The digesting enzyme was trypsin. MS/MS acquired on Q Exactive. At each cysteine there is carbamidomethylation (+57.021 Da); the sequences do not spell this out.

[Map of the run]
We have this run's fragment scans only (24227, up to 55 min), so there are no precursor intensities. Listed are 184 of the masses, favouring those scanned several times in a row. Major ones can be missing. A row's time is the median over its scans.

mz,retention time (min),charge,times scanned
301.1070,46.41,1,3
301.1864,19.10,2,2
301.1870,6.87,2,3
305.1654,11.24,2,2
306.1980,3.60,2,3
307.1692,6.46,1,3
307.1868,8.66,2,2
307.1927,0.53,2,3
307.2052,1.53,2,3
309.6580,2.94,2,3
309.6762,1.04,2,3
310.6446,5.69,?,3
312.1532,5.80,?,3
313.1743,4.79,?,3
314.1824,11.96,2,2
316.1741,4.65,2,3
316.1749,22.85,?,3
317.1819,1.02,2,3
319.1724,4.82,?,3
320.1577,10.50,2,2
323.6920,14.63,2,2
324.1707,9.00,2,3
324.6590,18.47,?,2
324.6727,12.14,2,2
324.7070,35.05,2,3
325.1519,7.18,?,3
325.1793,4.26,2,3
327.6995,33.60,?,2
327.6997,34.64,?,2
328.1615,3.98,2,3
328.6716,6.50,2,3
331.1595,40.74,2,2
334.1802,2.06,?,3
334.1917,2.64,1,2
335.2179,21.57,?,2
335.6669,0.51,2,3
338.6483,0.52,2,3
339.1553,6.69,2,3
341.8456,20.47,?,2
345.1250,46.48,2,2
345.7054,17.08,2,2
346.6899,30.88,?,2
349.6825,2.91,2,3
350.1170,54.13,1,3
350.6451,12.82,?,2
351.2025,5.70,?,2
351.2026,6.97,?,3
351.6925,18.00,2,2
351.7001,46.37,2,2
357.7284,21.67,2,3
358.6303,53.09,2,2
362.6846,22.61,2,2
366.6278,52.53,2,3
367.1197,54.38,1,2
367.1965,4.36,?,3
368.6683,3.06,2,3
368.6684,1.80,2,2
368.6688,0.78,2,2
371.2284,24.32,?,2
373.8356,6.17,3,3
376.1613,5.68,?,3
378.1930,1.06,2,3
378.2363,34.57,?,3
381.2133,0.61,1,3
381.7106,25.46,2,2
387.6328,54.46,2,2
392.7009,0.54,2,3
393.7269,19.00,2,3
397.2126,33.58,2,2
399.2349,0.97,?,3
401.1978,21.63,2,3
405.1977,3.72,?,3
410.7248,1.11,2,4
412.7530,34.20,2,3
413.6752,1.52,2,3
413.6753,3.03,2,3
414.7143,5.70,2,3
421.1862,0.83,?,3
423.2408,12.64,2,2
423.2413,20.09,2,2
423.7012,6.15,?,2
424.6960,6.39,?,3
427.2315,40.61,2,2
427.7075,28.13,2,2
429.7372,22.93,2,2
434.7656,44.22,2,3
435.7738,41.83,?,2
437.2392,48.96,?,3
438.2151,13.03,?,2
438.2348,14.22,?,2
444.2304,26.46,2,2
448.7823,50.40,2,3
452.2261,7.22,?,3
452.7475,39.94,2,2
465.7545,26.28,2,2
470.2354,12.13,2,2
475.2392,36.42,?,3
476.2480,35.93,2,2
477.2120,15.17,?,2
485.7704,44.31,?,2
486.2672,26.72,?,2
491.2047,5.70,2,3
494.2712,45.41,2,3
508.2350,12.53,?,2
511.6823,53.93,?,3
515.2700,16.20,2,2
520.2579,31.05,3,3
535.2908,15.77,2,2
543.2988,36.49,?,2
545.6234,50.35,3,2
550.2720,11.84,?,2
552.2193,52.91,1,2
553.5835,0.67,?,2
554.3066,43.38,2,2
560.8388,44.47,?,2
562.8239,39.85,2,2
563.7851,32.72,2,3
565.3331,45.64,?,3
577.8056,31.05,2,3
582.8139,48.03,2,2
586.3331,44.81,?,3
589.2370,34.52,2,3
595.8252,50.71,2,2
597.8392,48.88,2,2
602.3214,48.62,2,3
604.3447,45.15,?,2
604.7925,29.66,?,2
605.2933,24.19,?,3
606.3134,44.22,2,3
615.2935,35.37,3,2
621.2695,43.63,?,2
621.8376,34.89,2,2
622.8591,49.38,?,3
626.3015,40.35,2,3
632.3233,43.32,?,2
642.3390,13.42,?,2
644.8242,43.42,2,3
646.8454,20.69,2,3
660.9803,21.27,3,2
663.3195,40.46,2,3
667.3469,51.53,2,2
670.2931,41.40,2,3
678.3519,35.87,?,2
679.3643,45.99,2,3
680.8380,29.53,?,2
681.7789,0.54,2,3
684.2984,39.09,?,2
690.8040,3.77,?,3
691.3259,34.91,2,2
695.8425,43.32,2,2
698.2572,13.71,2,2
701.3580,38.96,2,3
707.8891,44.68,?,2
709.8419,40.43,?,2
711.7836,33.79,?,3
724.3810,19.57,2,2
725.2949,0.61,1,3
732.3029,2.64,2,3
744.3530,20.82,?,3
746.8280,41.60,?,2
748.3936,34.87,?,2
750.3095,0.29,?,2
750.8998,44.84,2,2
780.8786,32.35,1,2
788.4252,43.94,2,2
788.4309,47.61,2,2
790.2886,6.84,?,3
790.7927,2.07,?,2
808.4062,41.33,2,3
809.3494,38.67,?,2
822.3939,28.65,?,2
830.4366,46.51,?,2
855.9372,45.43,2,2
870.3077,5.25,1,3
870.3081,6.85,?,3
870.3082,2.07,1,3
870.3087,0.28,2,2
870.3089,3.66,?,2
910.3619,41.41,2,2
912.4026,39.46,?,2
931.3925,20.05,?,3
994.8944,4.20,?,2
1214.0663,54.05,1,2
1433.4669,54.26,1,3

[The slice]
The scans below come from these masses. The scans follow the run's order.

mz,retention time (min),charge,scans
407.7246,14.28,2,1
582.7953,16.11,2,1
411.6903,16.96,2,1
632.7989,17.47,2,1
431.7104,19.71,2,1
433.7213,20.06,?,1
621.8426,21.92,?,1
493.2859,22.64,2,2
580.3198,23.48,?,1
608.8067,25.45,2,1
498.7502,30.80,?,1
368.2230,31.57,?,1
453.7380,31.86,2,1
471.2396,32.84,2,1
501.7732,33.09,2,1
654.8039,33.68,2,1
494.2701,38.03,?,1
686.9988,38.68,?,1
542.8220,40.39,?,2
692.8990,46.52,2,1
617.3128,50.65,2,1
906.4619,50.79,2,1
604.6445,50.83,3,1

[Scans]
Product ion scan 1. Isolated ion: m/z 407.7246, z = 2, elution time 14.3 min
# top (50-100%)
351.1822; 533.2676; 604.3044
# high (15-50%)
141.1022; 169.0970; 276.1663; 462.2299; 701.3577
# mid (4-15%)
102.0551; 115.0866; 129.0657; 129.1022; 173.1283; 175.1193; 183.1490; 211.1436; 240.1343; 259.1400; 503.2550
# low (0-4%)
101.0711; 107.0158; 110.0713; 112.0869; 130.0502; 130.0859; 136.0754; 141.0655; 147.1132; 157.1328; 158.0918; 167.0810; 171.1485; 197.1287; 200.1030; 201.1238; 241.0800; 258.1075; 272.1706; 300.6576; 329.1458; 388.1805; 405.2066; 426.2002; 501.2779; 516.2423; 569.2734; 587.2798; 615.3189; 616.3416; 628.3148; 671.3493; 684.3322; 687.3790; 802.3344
Best candidate: IPAAGETR
Posterior probability: 99%
Labelled peaks: 101.0711 -> int. AG-CO; 102.0551 -> imm E; 112.0869 -> imm R-NH3; 129.0657 -> int. AG; 141.1022 -> int. PA-CO; 158.0918 -> y1-NH3; 169.0970 -> int. PA; 175.1193 -> y1; 183.1490 -> a2; 200.1030 -> int. AAG; 211.1436 -> b2; 240.1343 -> int. PAA; 258.1075 -> int. AGE; 259.1400 -> y2-NH3; 276.1663 -> y2; 329.1458 -> int. AAGE; 351.1822 -> y7^2; 388.1805 -> y3-NH3; 405.2066 -> y3; 426.2002 -> int. PAAGE; 462.2299 -> y4; 516.2423 -> y5-NH3; 533.2676 -> y5; 587.2798 -> y6-NH3; 604.3044 -> y6; 684.3322 -> y7-NH3; 701.3577 -> y7

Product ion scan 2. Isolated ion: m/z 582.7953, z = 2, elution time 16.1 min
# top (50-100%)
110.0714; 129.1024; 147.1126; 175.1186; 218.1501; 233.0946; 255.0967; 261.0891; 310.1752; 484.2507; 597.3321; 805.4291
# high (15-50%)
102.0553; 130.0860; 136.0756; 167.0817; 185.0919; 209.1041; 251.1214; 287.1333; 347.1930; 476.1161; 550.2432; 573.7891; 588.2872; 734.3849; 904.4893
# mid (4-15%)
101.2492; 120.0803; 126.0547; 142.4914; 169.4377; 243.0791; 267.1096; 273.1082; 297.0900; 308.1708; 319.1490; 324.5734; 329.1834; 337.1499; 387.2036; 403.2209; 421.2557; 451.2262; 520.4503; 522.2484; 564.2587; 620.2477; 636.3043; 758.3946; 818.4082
Best candidate: EMVAHLHEAK
Posterior probability: 99%
Labelled peaks: 102.0553 -> a1; 110.0714 -> imm H; 129.1024 -> y1-H2O; 130.0860 -> y1-NH3; 147.1126 -> y1; 209.1041 -> int. AH; 218.1501 -> y2; 233.0946 -> a2; 243.0791 -> b2-H2O; 261.0891 -> b2; 267.1096 -> int. HE; 308.1708 -> int. VAH; 329.1834 -> y3-H2O; 347.1930 -> y3; 403.2209 -> y7^2; 421.2557 -> int. VAHL; 451.2262 -> int. LHEA; 484.2507 -> y4; 550.2432 -> b5-H2O; 573.7891 -> parent-H2O^2; 597.3321 -> y5; 734.3849 -> y6; 805.4291 -> y7; 818.4082 -> b7; 904.4893 -> y8

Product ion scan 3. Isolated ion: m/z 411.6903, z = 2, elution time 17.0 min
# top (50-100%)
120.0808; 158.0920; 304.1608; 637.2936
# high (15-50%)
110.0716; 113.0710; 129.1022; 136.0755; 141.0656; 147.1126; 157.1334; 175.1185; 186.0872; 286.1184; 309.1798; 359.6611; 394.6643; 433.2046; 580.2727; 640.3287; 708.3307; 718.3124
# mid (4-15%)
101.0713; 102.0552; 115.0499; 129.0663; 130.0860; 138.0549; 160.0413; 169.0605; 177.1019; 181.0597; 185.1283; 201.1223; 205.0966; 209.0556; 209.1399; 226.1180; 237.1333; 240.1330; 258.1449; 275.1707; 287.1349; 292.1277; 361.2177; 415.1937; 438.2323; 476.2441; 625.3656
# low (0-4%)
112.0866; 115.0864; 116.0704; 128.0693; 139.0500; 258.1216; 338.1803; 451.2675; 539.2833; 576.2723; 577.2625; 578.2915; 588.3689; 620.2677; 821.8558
Best candidate: NAGFEER
Posterior probability: 99%
Labelled peaks: 101.0713 -> int. AG-CO; 102.0552 -> imm E; 112.0866 -> imm R-NH3; 120.0808 -> imm F; 129.0663 -> int. AG; 158.0920 -> a2; 169.0605 -> b2-NH3; 175.1185 -> y1; 177.1019 -> int. GF-CO; 186.0872 -> b2; 205.0966 -> int. GF; 287.1349 -> y2-NH3; 304.1608 -> y2; 415.1937 -> y3-H2O; 433.2046 -> y3; 580.2727 -> y4; 620.2677 -> y5-NH3; 637.2936 -> y5; 708.3307 -> y6

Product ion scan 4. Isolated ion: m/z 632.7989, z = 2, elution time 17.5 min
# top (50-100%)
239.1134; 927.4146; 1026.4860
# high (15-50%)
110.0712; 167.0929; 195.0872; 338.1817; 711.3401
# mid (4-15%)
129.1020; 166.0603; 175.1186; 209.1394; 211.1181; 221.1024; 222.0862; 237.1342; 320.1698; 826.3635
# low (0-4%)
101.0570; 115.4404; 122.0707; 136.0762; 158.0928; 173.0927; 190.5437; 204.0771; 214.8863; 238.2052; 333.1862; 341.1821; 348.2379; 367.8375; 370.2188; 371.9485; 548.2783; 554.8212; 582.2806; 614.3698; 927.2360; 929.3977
Best candidate: THVTDYTNASR
Posterior probability: 99%
Labelled peaks: 110.0712 -> imm H; 136.0762 -> imm Y; 158.0928 -> y1-NH3; 175.1186 -> y1; 209.1394 -> int. HV-CO; 211.1181 -> a2; 221.1024 -> b2-H2O; 237.1342 -> int. HV; 239.1134 -> b2; 320.1698 -> b3-H2O; 333.1862 -> y3; 338.1817 -> b3; 548.2783 -> y5; 711.3401 -> y6; 826.3635 -> y7; 927.4146 -> y8; 1026.4860 -> y9

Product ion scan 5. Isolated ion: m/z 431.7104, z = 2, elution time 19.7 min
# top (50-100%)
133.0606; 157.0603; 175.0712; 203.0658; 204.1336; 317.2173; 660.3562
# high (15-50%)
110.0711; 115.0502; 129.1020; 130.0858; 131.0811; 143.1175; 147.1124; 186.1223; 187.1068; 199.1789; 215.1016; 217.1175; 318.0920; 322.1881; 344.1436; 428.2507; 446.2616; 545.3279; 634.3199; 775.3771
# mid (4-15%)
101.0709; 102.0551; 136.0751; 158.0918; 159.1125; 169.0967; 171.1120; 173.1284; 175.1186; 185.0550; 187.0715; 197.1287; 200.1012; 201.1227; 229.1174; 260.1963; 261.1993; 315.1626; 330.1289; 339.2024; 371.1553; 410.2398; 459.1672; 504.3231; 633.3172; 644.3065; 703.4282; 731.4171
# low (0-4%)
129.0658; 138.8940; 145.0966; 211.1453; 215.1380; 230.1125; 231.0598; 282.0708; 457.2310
Best candidate: SDDVELGK
Posterior probability: 99%
Labelled peaks: 102.0551 -> imm E; 129.1020 -> y1-H2O; 130.0858 -> y1-NH3; 143.1175 -> int. LG-CO; 147.1124 -> y1; 171.1120 -> int. LG; 175.0712 -> a2; 185.0550 -> b2-H2O; 186.1223 -> y2-H2O; 187.1068 -> y2-NH3; 201.1227 -> int. VE-CO; 203.0658 -> b2; 204.1336 -> y2; 215.1016 -> int. DV; 229.1174 -> int. VE; 231.0598 -> int. DD; 317.2173 -> y3; 318.0920 -> b3; 330.1289 -> int. DDV; 344.1436 -> int. DVE; 428.2507 -> y4-H2O; 446.2616 -> y4; 457.2310 -> int. DVEL; 459.1672 -> int. DDVE; 545.3279 -> y5; 660.3562 -> y6; 775.3771 -> y7

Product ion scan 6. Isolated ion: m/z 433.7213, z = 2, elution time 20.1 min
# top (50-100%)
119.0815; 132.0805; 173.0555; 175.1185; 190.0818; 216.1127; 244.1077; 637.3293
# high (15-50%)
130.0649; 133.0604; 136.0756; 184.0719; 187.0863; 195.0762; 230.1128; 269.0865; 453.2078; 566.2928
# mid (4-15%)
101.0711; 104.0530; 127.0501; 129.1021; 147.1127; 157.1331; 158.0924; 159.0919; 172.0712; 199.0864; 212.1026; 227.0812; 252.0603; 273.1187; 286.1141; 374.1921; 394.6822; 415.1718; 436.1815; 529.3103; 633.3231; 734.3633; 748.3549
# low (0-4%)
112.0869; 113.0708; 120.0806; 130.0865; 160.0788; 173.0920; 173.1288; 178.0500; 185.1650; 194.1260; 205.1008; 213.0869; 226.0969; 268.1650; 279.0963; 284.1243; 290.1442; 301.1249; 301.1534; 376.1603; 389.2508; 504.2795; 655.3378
Best candidate: TQAIYDR
Posterior probability: 98%
Labelled peaks: 101.0711 -> imm Q; 112.0869 -> imm R-NH3; 136.0756 -> imm Y; 158.0924 -> y1-NH3; 175.1185 -> y1; 212.1026 -> b2-H2O; 213.0869 -> b2-NH3; 230.1128 -> b2; 273.1187 -> y2-NH3; 284.1243 -> b3-NH3; 290.1442 -> y2; 301.1534 -> b3; 374.1921 -> y6-H2O^2; 436.1815 -> y3-NH3; 453.2078 -> y3; 566.2928 -> y4; 637.3293 -> y5; 748.3549 -> y6-NH3

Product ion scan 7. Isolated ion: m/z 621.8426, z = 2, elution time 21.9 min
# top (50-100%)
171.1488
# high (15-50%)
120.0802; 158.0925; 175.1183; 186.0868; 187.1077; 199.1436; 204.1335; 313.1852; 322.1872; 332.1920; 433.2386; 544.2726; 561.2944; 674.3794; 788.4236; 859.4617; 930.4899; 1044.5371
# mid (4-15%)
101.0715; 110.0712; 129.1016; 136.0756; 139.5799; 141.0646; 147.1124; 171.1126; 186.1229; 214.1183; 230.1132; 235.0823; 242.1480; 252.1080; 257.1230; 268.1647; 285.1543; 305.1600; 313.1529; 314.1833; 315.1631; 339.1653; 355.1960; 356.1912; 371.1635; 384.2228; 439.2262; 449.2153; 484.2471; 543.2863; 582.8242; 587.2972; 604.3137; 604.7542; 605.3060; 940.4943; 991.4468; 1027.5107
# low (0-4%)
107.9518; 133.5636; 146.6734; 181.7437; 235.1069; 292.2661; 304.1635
Best candidate: VVNAANIQTQGK
Posterior probability: 99%
Labelled peaks: 101.0715 -> imm Q; 129.1016 -> y1-H2O; 147.1124 -> y1; 158.0925 -> int. NA-CO; 171.1488 -> a2; 186.0868 -> int. NA; 186.1229 -> y2-H2O; 187.1077 -> y2-NH3; 199.1436 -> b2; 204.1335 -> y2; 214.1183 -> int. VN; 230.1132 -> int. QT; 242.1480 -> int. IQ; 257.1230 -> int. NAA; 285.1543 -> int. VNA; 313.1852 -> b3; 314.1833 -> y3-H2O; 315.1631 -> y3-NH3; 332.1920 -> y3; 356.1912 -> int. NIQ; 371.1635 -> int. NAAN; 384.2228 -> b4; 433.2386 -> y4; 543.2863 -> y5-H2O; 544.2726 -> y5-NH3; 561.2944 -> y5; 674.3794 -> y6; 788.4236 -> y7; 859.4617 -> y8; 930.4899 -> y9; 1027.5107 -> y10-NH3; 1044.5371 -> y10

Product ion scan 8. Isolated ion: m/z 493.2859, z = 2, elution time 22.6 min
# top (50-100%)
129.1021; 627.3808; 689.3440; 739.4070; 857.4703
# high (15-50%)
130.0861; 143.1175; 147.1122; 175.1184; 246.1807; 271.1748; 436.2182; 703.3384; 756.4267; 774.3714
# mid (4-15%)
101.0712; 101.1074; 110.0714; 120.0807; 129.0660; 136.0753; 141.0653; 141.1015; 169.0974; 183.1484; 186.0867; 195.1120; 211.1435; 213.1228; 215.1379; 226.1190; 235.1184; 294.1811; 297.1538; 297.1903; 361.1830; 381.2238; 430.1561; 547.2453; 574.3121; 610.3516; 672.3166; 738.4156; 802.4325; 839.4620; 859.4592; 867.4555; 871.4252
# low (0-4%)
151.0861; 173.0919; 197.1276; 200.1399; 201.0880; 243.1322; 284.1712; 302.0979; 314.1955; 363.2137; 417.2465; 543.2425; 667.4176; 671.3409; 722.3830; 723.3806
Best candidate: KTEPLLER
Posterior probability: 90%
Labelled peaks: 101.1074 -> a1; 175.1184 -> y1; 213.1228 -> b2-NH3; 314.1955 -> y5^2; 417.2465 -> y3; 610.3516 -> y5-NH3; 627.3808 -> y5; 738.4156 -> y6-H2O; 739.4070 -> y6-NH3; 756.4267 -> y6; 839.4620 -> y7-H2O; 857.4703 -> y7

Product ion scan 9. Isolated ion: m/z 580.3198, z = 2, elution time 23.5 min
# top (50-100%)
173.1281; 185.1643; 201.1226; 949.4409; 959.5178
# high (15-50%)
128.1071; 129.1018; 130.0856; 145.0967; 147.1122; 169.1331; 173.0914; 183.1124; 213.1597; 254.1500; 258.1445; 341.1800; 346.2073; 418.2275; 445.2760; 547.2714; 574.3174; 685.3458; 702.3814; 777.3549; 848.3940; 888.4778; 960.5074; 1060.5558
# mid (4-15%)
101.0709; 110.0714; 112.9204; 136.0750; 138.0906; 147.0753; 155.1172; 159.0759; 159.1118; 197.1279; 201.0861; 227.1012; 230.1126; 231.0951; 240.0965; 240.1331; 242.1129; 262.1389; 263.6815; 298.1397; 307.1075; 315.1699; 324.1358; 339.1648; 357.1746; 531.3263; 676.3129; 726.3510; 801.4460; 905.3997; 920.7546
Best candidate: VTASVQEVAQK
Posterior probability: 99%
Labelled peaks: 101.0709 -> imm Q; 129.1018 -> y1-H2O; 130.0856 -> y1-NH3; 145.0967 -> int. TA-CO; 147.1122 -> y1; 159.0759 -> int. AS; 173.0914 -> int. TA; 173.1281 -> a2; 183.1124 -> b2-H2O; 201.1226 -> b2; 254.1500 -> b3-H2O; 258.1445 -> y2-NH3; 339.1648 -> int. VQE-H2O; 341.1800 -> b4-H2O; 346.2073 -> y3; 357.1746 -> int. VQE; 445.2760 -> y4; 574.3174 -> y5; 685.3458 -> y6-NH3; 702.3814 -> y6; 801.4460 -> y7; 888.4778 -> y8; 959.5178 -> y9; 1060.5558 -> y10

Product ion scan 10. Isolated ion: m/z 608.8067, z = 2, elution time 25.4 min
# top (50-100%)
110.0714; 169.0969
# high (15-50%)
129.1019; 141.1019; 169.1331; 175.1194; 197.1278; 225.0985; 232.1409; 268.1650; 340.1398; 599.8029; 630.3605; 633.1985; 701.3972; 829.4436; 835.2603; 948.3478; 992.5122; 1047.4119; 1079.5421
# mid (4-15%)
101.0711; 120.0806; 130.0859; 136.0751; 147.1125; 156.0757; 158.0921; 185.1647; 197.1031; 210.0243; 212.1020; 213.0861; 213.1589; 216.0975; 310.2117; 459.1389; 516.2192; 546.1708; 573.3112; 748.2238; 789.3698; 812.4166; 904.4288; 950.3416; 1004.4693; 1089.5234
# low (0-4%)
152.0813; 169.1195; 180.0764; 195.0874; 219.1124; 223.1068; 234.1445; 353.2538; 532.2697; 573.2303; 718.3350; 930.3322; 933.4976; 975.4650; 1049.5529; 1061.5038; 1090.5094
Best candidate: HSYQAGVLEGR
Posterior probability: 99%
Labelled peaks: 101.0711 -> imm Q; 110.0714 -> imm H; 136.0751 -> imm Y; 158.0921 -> y1-NH3; 175.1194 -> y1; 197.1031 -> a2; 225.0985 -> b2; 232.1409 -> y2; 516.2192 -> b4; 599.8029 -> parent-H2O^2; 630.3605 -> y6; 701.3972 -> y7; 812.4166 -> y8-NH3; 829.4436 -> y8; 992.5122 -> y9; 1079.5421 -> y10

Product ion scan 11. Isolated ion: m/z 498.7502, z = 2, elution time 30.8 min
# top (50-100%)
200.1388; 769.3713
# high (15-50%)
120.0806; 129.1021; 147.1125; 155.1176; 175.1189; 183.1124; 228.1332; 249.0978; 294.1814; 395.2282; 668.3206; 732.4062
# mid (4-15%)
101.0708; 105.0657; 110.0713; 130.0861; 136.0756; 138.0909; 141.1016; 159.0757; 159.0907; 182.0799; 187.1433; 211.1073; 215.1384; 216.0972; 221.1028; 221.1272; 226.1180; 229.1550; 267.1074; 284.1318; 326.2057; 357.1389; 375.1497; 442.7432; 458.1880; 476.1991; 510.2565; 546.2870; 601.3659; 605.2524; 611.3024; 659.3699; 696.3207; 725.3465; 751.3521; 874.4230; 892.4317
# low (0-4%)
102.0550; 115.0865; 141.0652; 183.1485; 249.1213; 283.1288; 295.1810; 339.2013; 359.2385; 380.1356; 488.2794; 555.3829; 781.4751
Best candidate: NLTGTDTFK
Posterior probability: 90%
Labelled peaks: 120.0806 -> imm F; 129.1021 -> y1-H2O; 130.0861 -> y1-NH3; 141.0652 -> int. TG-H2O; 147.1125 -> y1; 159.0757 -> int. TG; 187.1433 -> int. LT-CO; 200.1388 -> a2; 211.1073 -> b2-NH3; 215.1384 -> int. LT; 221.1272 -> int. TF-CO; 228.1332 -> b2; 249.1213 -> int. TF; 294.1814 -> y2; 375.1497 -> int. TGTD; 395.2282 -> y3; 510.2565 -> y4; 611.3024 -> y5; 668.3206 -> y6; 769.3713 -> y7

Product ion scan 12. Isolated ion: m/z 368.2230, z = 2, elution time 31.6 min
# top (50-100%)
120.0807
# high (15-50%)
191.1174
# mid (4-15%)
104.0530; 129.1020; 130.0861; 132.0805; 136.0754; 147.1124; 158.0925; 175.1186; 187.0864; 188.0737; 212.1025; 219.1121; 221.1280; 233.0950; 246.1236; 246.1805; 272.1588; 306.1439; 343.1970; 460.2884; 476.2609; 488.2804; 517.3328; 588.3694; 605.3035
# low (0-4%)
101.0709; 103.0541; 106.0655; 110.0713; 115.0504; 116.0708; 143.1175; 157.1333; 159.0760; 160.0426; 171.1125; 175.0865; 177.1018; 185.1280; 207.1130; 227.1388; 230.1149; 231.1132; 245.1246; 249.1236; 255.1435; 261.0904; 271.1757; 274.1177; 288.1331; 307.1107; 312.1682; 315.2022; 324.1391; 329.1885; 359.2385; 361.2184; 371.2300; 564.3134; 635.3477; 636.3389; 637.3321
Best candidate: FASALVK
Posterior probability: 35%
Other contenders: FASLIGK, 20%
The evidence is split between these peptides.
Labelled peaks under the best match: 120.0807 -> imm F; 129.1020 -> y1-H2O; 130.0861 -> y1-NH3; 147.1124 -> y1; 157.1333 -> int. AL-CO; 159.0760 -> int. AS; 185.1280 -> int. AL; 191.1174 -> a2; 212.1025 -> int. ASA-H2O; 219.1121 -> b2; 230.1149 -> int. ASA; 246.1805 -> y2; 272.1588 -> int. SAL; 288.1331 -> b3-H2O; 306.1439 -> b3; 343.1970 -> int. ASAL; 371.2300 -> int. SALV; 517.3328 -> y5; 588.3694 -> y6

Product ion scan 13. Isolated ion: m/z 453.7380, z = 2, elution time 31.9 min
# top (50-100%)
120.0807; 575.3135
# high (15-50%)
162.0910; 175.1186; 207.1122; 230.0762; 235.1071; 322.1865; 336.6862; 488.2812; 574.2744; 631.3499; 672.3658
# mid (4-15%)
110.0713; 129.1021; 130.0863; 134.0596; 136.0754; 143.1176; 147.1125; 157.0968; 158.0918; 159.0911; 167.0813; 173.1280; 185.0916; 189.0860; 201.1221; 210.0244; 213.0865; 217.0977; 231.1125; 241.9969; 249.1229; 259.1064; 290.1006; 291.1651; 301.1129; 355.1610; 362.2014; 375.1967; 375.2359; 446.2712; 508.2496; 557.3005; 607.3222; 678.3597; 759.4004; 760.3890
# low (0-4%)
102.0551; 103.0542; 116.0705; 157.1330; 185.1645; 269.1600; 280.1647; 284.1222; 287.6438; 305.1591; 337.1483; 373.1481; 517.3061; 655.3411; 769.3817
Best candidate: FSPSLAER
Posterior probability: 99%
Labelled peaks: 102.0551 -> imm E; 120.0807 -> imm F; 157.0968 -> int. SP-CO; 158.0918 -> y1-NH3; 167.0813 -> int. SP-H2O; 173.1280 -> int. SL-CO; 175.1186 -> y1; 185.0916 -> int. SP; 201.1221 -> int. SL; 207.1122 -> a2; 217.0977 -> b2-H2O; 235.1071 -> b2; 336.6862 -> y6^2; 375.1967 -> y3; 488.2812 -> y4; 557.3005 -> y5-H2O; 575.3135 -> y5; 655.3411 -> y6-NH3; 672.3658 -> y6; 759.4004 -> y7

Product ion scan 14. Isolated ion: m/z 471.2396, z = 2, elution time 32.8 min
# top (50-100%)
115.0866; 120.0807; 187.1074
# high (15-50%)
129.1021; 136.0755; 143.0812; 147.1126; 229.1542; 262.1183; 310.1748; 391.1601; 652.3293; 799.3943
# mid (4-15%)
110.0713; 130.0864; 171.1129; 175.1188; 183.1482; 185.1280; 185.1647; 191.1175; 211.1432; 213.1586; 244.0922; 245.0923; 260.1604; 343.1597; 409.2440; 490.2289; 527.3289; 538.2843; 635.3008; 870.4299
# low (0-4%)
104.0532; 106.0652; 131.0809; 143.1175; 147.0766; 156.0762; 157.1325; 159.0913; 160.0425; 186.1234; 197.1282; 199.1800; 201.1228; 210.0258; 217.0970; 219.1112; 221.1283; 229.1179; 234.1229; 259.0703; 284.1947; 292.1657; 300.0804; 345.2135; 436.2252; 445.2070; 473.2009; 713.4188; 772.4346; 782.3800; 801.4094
Best candidate: AAFNEVYK
Posterior probability: 99%
Labelled peaks: 115.0866 -> a2; 120.0807 -> imm F; 129.1021 -> y1-H2O; 130.0864 -> y1-NH3; 136.0755 -> imm Y; 143.0812 -> b2; 147.1126 -> y1; 191.1175 -> int. AF-CO; 201.1228 -> int. EV-CO; 219.1112 -> int. AF; 229.1179 -> int. EV; 234.1229 -> int. FN-CO; 244.0922 -> int. NE; 262.1183 -> int. FN; 292.1657 -> y2-H2O; 310.1748 -> y2; 343.1597 -> int. NEV; 391.1601 -> int. FNE; 409.2440 -> y3; 490.2289 -> int. FNEV; 538.2843 -> y4; 635.3008 -> y5-NH3; 652.3293 -> y5; 782.3800 -> y6-NH3; 799.3943 -> y6; 870.4299 -> y7

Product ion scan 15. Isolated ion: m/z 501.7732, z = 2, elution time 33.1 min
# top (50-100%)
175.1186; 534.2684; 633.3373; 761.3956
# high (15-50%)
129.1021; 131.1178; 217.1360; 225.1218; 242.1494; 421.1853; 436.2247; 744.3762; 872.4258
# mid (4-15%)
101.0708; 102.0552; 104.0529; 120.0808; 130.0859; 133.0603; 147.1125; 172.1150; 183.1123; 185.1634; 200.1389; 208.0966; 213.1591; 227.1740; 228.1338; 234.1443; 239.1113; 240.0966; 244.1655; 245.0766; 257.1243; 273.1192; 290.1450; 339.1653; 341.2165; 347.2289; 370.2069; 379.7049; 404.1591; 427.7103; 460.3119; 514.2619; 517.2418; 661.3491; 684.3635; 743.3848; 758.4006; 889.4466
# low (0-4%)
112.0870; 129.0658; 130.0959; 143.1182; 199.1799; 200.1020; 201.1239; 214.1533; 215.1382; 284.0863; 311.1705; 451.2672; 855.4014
Best candidate: IQQVLMDR
Posterior probability: 99%
Labelled peaks: 101.0708 -> imm Q; 104.0529 -> imm M; 112.0870 -> imm R-NH3; 175.1186 -> y1; 185.1634 -> int. VL-CO; 200.1389 -> int. QV-CO; 213.1591 -> int. VL; 214.1533 -> a2; 225.1218 -> b2-NH3; 228.1338 -> int. QV; 242.1494 -> b2; 257.1243 -> int. QQ; 273.1192 -> y2-NH3; 290.1450 -> y2; 341.2165 -> int. QVL; 370.2069 -> b3; 404.1591 -> y3-NH3; 421.1853 -> y3; 436.2247 -> y7-H2O^2; 451.2672 -> b4-H2O; 517.2418 -> y4-NH3; 534.2684 -> y4; 633.3373 -> y5; 743.3848 -> y6-H2O; 744.3762 -> y6-NH3; 761.3956 -> y6; 872.4258 -> y7-NH3; 889.4466 -> y7

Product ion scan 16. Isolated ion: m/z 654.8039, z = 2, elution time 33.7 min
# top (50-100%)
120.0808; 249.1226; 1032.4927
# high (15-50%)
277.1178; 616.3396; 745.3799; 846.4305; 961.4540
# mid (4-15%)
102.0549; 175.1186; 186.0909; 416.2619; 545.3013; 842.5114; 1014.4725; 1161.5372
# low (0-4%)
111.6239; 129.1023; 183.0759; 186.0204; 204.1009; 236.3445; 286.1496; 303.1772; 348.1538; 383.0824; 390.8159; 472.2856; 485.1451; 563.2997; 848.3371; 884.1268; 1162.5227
Best candidate: FEADTEAELQR
Posterior probability: 99%
Labelled peaks: 102.0549 -> imm E; 120.0808 -> imm F; 175.1186 -> y1; 249.1226 -> a2; 277.1178 -> b2; 286.1496 -> y2-NH3; 303.1772 -> y2; 348.1538 -> b3; 416.2619 -> y3; 545.3013 -> y4; 616.3396 -> y5; 745.3799 -> y6; 846.4305 -> y7; 961.4540 -> y8; 1032.4927 -> y9; 1161.5372 -> y10

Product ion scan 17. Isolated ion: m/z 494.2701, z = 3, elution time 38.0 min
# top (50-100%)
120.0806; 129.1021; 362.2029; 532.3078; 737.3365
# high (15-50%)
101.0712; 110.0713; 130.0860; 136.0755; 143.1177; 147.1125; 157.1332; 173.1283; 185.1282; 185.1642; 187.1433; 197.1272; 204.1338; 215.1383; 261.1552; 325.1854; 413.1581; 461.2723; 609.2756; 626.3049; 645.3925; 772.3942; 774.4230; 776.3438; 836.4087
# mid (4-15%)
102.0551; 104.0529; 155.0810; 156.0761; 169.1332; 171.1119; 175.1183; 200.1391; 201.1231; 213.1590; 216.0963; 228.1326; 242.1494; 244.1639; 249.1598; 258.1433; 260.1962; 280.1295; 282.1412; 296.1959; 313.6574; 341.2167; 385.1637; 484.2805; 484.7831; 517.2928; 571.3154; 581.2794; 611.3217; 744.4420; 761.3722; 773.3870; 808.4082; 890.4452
Best candidate: GSMHPVQVIAVTGGK
Posterior probability: 99%
Labelled peaks: 101.0712 -> imm Q; 104.0529 -> imm M; 110.0713 -> imm H; 129.1021 -> y1-H2O; 130.0860 -> y1-NH3; 143.1177 -> int. AV-CO; 147.1125 -> y1; 157.1332 -> int. IA-CO; 169.1332 -> int. PV-CO; 171.1119 -> int. AV; 173.1283 -> int. VT-CO; 185.1282 -> int. IA; 185.1642 -> int. VI-CO; 197.1272 -> int. PV; 200.1391 -> int. VQ-CO; 201.1231 -> int. VT; 204.1338 -> y2; 213.1590 -> int. VI; 216.0963 -> int. TGG; 228.1326 -> int. VQ; 258.1433 -> y6-NH3^2; 261.1552 -> y3; 325.1854 -> int. PVQ; 341.2167 -> int. QVI; 362.2029 -> y4; 385.1637 -> a4; 413.1581 -> b4; 461.2723 -> y5; 532.3078 -> y6; 609.2756 -> b6; 645.3925 -> y7; 737.3365 -> b7; 808.4082 -> a8; 836.4087 -> b8

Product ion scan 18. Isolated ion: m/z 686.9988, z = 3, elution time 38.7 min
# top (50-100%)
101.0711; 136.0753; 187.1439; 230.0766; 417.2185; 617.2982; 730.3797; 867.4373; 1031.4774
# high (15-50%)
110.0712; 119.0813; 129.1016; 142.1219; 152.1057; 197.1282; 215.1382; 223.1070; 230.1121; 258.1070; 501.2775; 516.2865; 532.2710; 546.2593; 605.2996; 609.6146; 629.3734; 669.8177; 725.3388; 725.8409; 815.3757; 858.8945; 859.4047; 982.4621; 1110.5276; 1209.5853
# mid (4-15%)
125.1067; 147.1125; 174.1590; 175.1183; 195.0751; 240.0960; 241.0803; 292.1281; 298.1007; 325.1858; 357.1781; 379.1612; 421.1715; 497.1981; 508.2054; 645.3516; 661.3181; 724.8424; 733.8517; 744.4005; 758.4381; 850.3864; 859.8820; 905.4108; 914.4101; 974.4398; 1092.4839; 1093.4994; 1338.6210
Best candidate: LTQSYQEVQDHLAEGANR
Posterior probability: 99%
Labelled peaks: 101.0711 -> imm Q; 110.0712 -> imm H; 136.0753 -> imm Y; 175.1183 -> y1; 187.1439 -> a2; 197.1282 -> b2-H2O; 215.1382 -> b2; 230.1121 -> int. TQ; 240.0960 -> int. QE-H2O; 258.1070 -> int. QE; 292.1281 -> int. YQ; 325.1858 -> b3-H2O; 357.1781 -> y7-NH3^2; 379.1612 -> int. QSY; 417.2185 -> y4; 421.1715 -> int. YQE; 546.2593 -> y5; 605.2996 -> y11^2; 617.2982 -> y6; 669.8177 -> y12^2; 724.8424 -> y13-H2O^2; 725.3388 -> y13-NH3^2; 725.8409 -> y13-NH3^2+i; 730.3797 -> y7; 733.8517 -> y13^2; 815.3757 -> y14^2; 850.3864 -> b7; 858.8945 -> y15^2; 867.4373 -> y8; 914.4101 -> y16-NH3^2; 982.4621 -> y9; 1093.4994 -> y10-NH3; 1110.5276 -> y10; 1209.5853 -> y11; 1338.6210 -> y12

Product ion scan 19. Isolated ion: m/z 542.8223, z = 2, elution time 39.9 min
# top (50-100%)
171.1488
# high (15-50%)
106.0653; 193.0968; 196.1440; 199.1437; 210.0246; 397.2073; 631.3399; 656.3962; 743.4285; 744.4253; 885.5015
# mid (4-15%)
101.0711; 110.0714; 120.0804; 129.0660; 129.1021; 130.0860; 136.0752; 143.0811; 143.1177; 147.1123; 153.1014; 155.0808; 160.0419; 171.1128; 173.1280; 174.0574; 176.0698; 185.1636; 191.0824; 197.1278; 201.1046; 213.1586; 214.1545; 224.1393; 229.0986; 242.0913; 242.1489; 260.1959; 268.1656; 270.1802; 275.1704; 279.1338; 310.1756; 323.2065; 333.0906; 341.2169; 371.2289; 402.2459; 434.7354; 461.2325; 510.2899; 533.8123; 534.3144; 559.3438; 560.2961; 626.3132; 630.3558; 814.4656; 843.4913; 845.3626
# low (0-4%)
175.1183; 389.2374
Best candidate: QIVIAVGEGAK
Posterior probability: 99%
Labelled peaks: 101.0711 -> a1; 129.1021 -> y1-H2O; 130.0860 -> y1-NH3; 147.1123 -> y1; 214.1545 -> a2; 224.1393 -> b2-H2O; 242.1489 -> b2; 275.1704 -> y3; 323.2065 -> b3-H2O; 341.2169 -> b3; 461.2325 -> y5; 533.8123 -> parent-H2O^2; 534.3144 -> parent-H2O^2+i; 560.2961 -> y6; 631.3399 -> y7; 744.4253 -> y8; 843.4913 -> y9

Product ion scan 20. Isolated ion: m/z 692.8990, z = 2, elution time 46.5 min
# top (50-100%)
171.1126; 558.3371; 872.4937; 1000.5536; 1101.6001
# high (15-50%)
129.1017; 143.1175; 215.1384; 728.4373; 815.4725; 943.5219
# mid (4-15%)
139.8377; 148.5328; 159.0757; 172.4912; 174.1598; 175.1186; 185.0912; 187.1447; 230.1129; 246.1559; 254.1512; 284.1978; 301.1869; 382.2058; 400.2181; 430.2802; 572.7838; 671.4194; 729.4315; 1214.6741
Best candidate: AVITGAGSGIGAAIAR
Posterior probability: 99%
Labelled peaks: 143.1175 -> a2; 159.0757 -> int. TG; 171.1126 -> b2; 175.1186 -> y1; 187.1447 -> int. IT-CO; 215.1384 -> int. IT; 230.1129 -> int. TGA; 246.1559 -> y2; 284.1978 -> b3; 430.2802 -> y4; 558.3371 -> y6; 671.4194 -> y7; 728.4373 -> y8; 815.4725 -> y9; 872.4937 -> y10; 1000.5536 -> y12; 1101.6001 -> y13; 1214.6741 -> y14

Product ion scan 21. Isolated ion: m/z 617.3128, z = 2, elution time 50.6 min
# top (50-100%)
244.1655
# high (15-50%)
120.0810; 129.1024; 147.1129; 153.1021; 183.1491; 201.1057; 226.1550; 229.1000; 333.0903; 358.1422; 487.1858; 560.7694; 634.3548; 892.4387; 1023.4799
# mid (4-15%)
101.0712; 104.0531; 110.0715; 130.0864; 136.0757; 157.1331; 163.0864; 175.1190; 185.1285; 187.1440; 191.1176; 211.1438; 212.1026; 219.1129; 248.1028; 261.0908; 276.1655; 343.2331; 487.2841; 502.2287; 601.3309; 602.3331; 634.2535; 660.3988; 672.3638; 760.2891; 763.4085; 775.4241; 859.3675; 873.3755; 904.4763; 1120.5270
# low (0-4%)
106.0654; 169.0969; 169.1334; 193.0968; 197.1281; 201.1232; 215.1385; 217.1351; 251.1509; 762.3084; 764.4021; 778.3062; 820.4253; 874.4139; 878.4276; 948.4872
Best candidate: LPMEEFGSVPK
Posterior probability: 99%
Labelled peaks: 104.0531 -> imm M; 120.0810 -> imm F; 129.1024 -> y1-H2O; 130.0864 -> y1-NH3; 147.1129 -> y1; 169.1334 -> int. VP-CO; 183.1491 -> a2; 197.1281 -> int. VP; 201.1057 -> int. PM-CO; 211.1438 -> b2; 226.1550 -> y2-H2O; 229.1000 -> int. PM; 244.1655 -> y2; 261.0908 -> int. ME; 343.2331 -> y3; 358.1422 -> int. PME; 487.1858 -> int. PMEE; 487.2841 -> y5; 560.7694 -> y10^2; 634.2535 -> int. PMEEF; 634.3548 -> y6; 873.3755 -> b8-H2O; 892.4387 -> y8; 1023.4799 -> y9; 1120.5270 -> y10

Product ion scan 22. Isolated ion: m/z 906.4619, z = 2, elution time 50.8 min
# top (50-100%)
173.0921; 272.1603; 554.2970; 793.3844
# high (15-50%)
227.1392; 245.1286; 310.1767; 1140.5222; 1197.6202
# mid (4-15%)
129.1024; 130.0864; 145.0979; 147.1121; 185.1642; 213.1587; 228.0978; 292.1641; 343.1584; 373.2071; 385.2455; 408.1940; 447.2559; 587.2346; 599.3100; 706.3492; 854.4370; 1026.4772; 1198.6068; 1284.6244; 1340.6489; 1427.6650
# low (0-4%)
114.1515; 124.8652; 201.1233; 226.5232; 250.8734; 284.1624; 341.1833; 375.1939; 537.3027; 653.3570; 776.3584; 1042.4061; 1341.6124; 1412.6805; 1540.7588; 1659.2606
Best candidate: TAVISTVNGDSNVPFYK
Posterior probability: 99%
Labelled peaks: 129.1024 -> y1-H2O; 130.0864 -> y1-NH3; 145.0979 -> a2; 147.1121 -> y1; 173.0921 -> b2; 185.1642 -> int. VI-CO; 201.1233 -> int. IS; 213.1587 -> int. VI; 245.1286 -> int. PF; 272.1603 -> b3; 292.1641 -> y2-H2O; 310.1767 -> y2; 385.2455 -> b4; 554.2970 -> y4; 653.3570 -> y5; 854.4370 -> y7; 1026.4772 -> y9; 1140.5222 -> y10; 1340.6489 -> y12; 1427.6650 -> y13; 1540.7588 -> y14

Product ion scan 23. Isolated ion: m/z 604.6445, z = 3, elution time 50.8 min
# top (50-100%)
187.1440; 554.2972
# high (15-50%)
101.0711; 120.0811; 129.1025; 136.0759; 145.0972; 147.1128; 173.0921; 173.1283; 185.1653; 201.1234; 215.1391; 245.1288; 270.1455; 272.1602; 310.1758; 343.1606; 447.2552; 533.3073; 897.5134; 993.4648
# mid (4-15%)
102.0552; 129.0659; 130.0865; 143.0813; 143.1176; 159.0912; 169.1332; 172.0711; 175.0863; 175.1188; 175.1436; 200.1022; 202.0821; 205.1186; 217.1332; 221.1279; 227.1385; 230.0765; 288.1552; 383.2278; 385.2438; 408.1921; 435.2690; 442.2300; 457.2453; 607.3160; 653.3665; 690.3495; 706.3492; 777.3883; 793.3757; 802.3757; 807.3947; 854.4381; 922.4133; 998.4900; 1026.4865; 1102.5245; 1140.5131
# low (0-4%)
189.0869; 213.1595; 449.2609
Same neutral mass as scan 22, at another charge and at about the same time. Recurring here: that scan's b3, b4, y1, y2, y4, y5, y7 and y9.
Best candidate: TAVISTVNGDSNVPFYK
Posterior probability: 99%
Labelled peaks: 120.0811 -> imm F; 129.1025 -> y1-H2O; 130.0865 -> y1-NH3; 136.0759 -> imm Y; 145.0972 -> a2; 147.1128 -> y1; 173.0921 -> b2; 270.1455 -> int. STV-H2O; 272.1602 -> b3; 288.1552 -> int. STV; 310.1758 -> y2; 385.2438 -> b4; 408.1921 -> int. PFY; 457.2453 -> y3; 554.2972 -> y4; 653.3665 -> y5; 854.4381 -> y7; 1026.4865 -> y9

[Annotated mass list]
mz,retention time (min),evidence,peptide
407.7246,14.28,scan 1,IPAAGETR
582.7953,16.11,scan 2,EMVAHLHEAK
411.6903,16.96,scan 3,NAGFEER
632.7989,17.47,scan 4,THVTDYTNASR
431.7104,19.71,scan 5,SDDVELGK
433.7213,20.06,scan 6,TQAIYDR
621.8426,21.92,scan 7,VVNAANIQTQGK
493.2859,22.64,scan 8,KTEPLLER
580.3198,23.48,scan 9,VTASVQEVAQK
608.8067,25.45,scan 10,HSYQAGVLEGR
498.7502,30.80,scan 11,NLTGTDTFK
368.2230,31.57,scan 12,FASALVK (only a guess)
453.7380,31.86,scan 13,FSPSLAER
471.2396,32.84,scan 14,AAFNEVYK
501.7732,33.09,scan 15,IQQVLMDR
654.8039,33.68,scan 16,FEADTEAELQR
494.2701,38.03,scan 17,GSMHPVQVIAVTGGK
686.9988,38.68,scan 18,LTQSYQEVQDHLAEGANR
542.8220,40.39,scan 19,QIVIAVGEGAK
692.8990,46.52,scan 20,AVITGAGSGIGAAIAR
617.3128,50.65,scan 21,LPMEEFGSVPK
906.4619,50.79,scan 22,TAVISTVNGDSNVPFYK
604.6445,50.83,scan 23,TAVISTVNGDSNVPFYK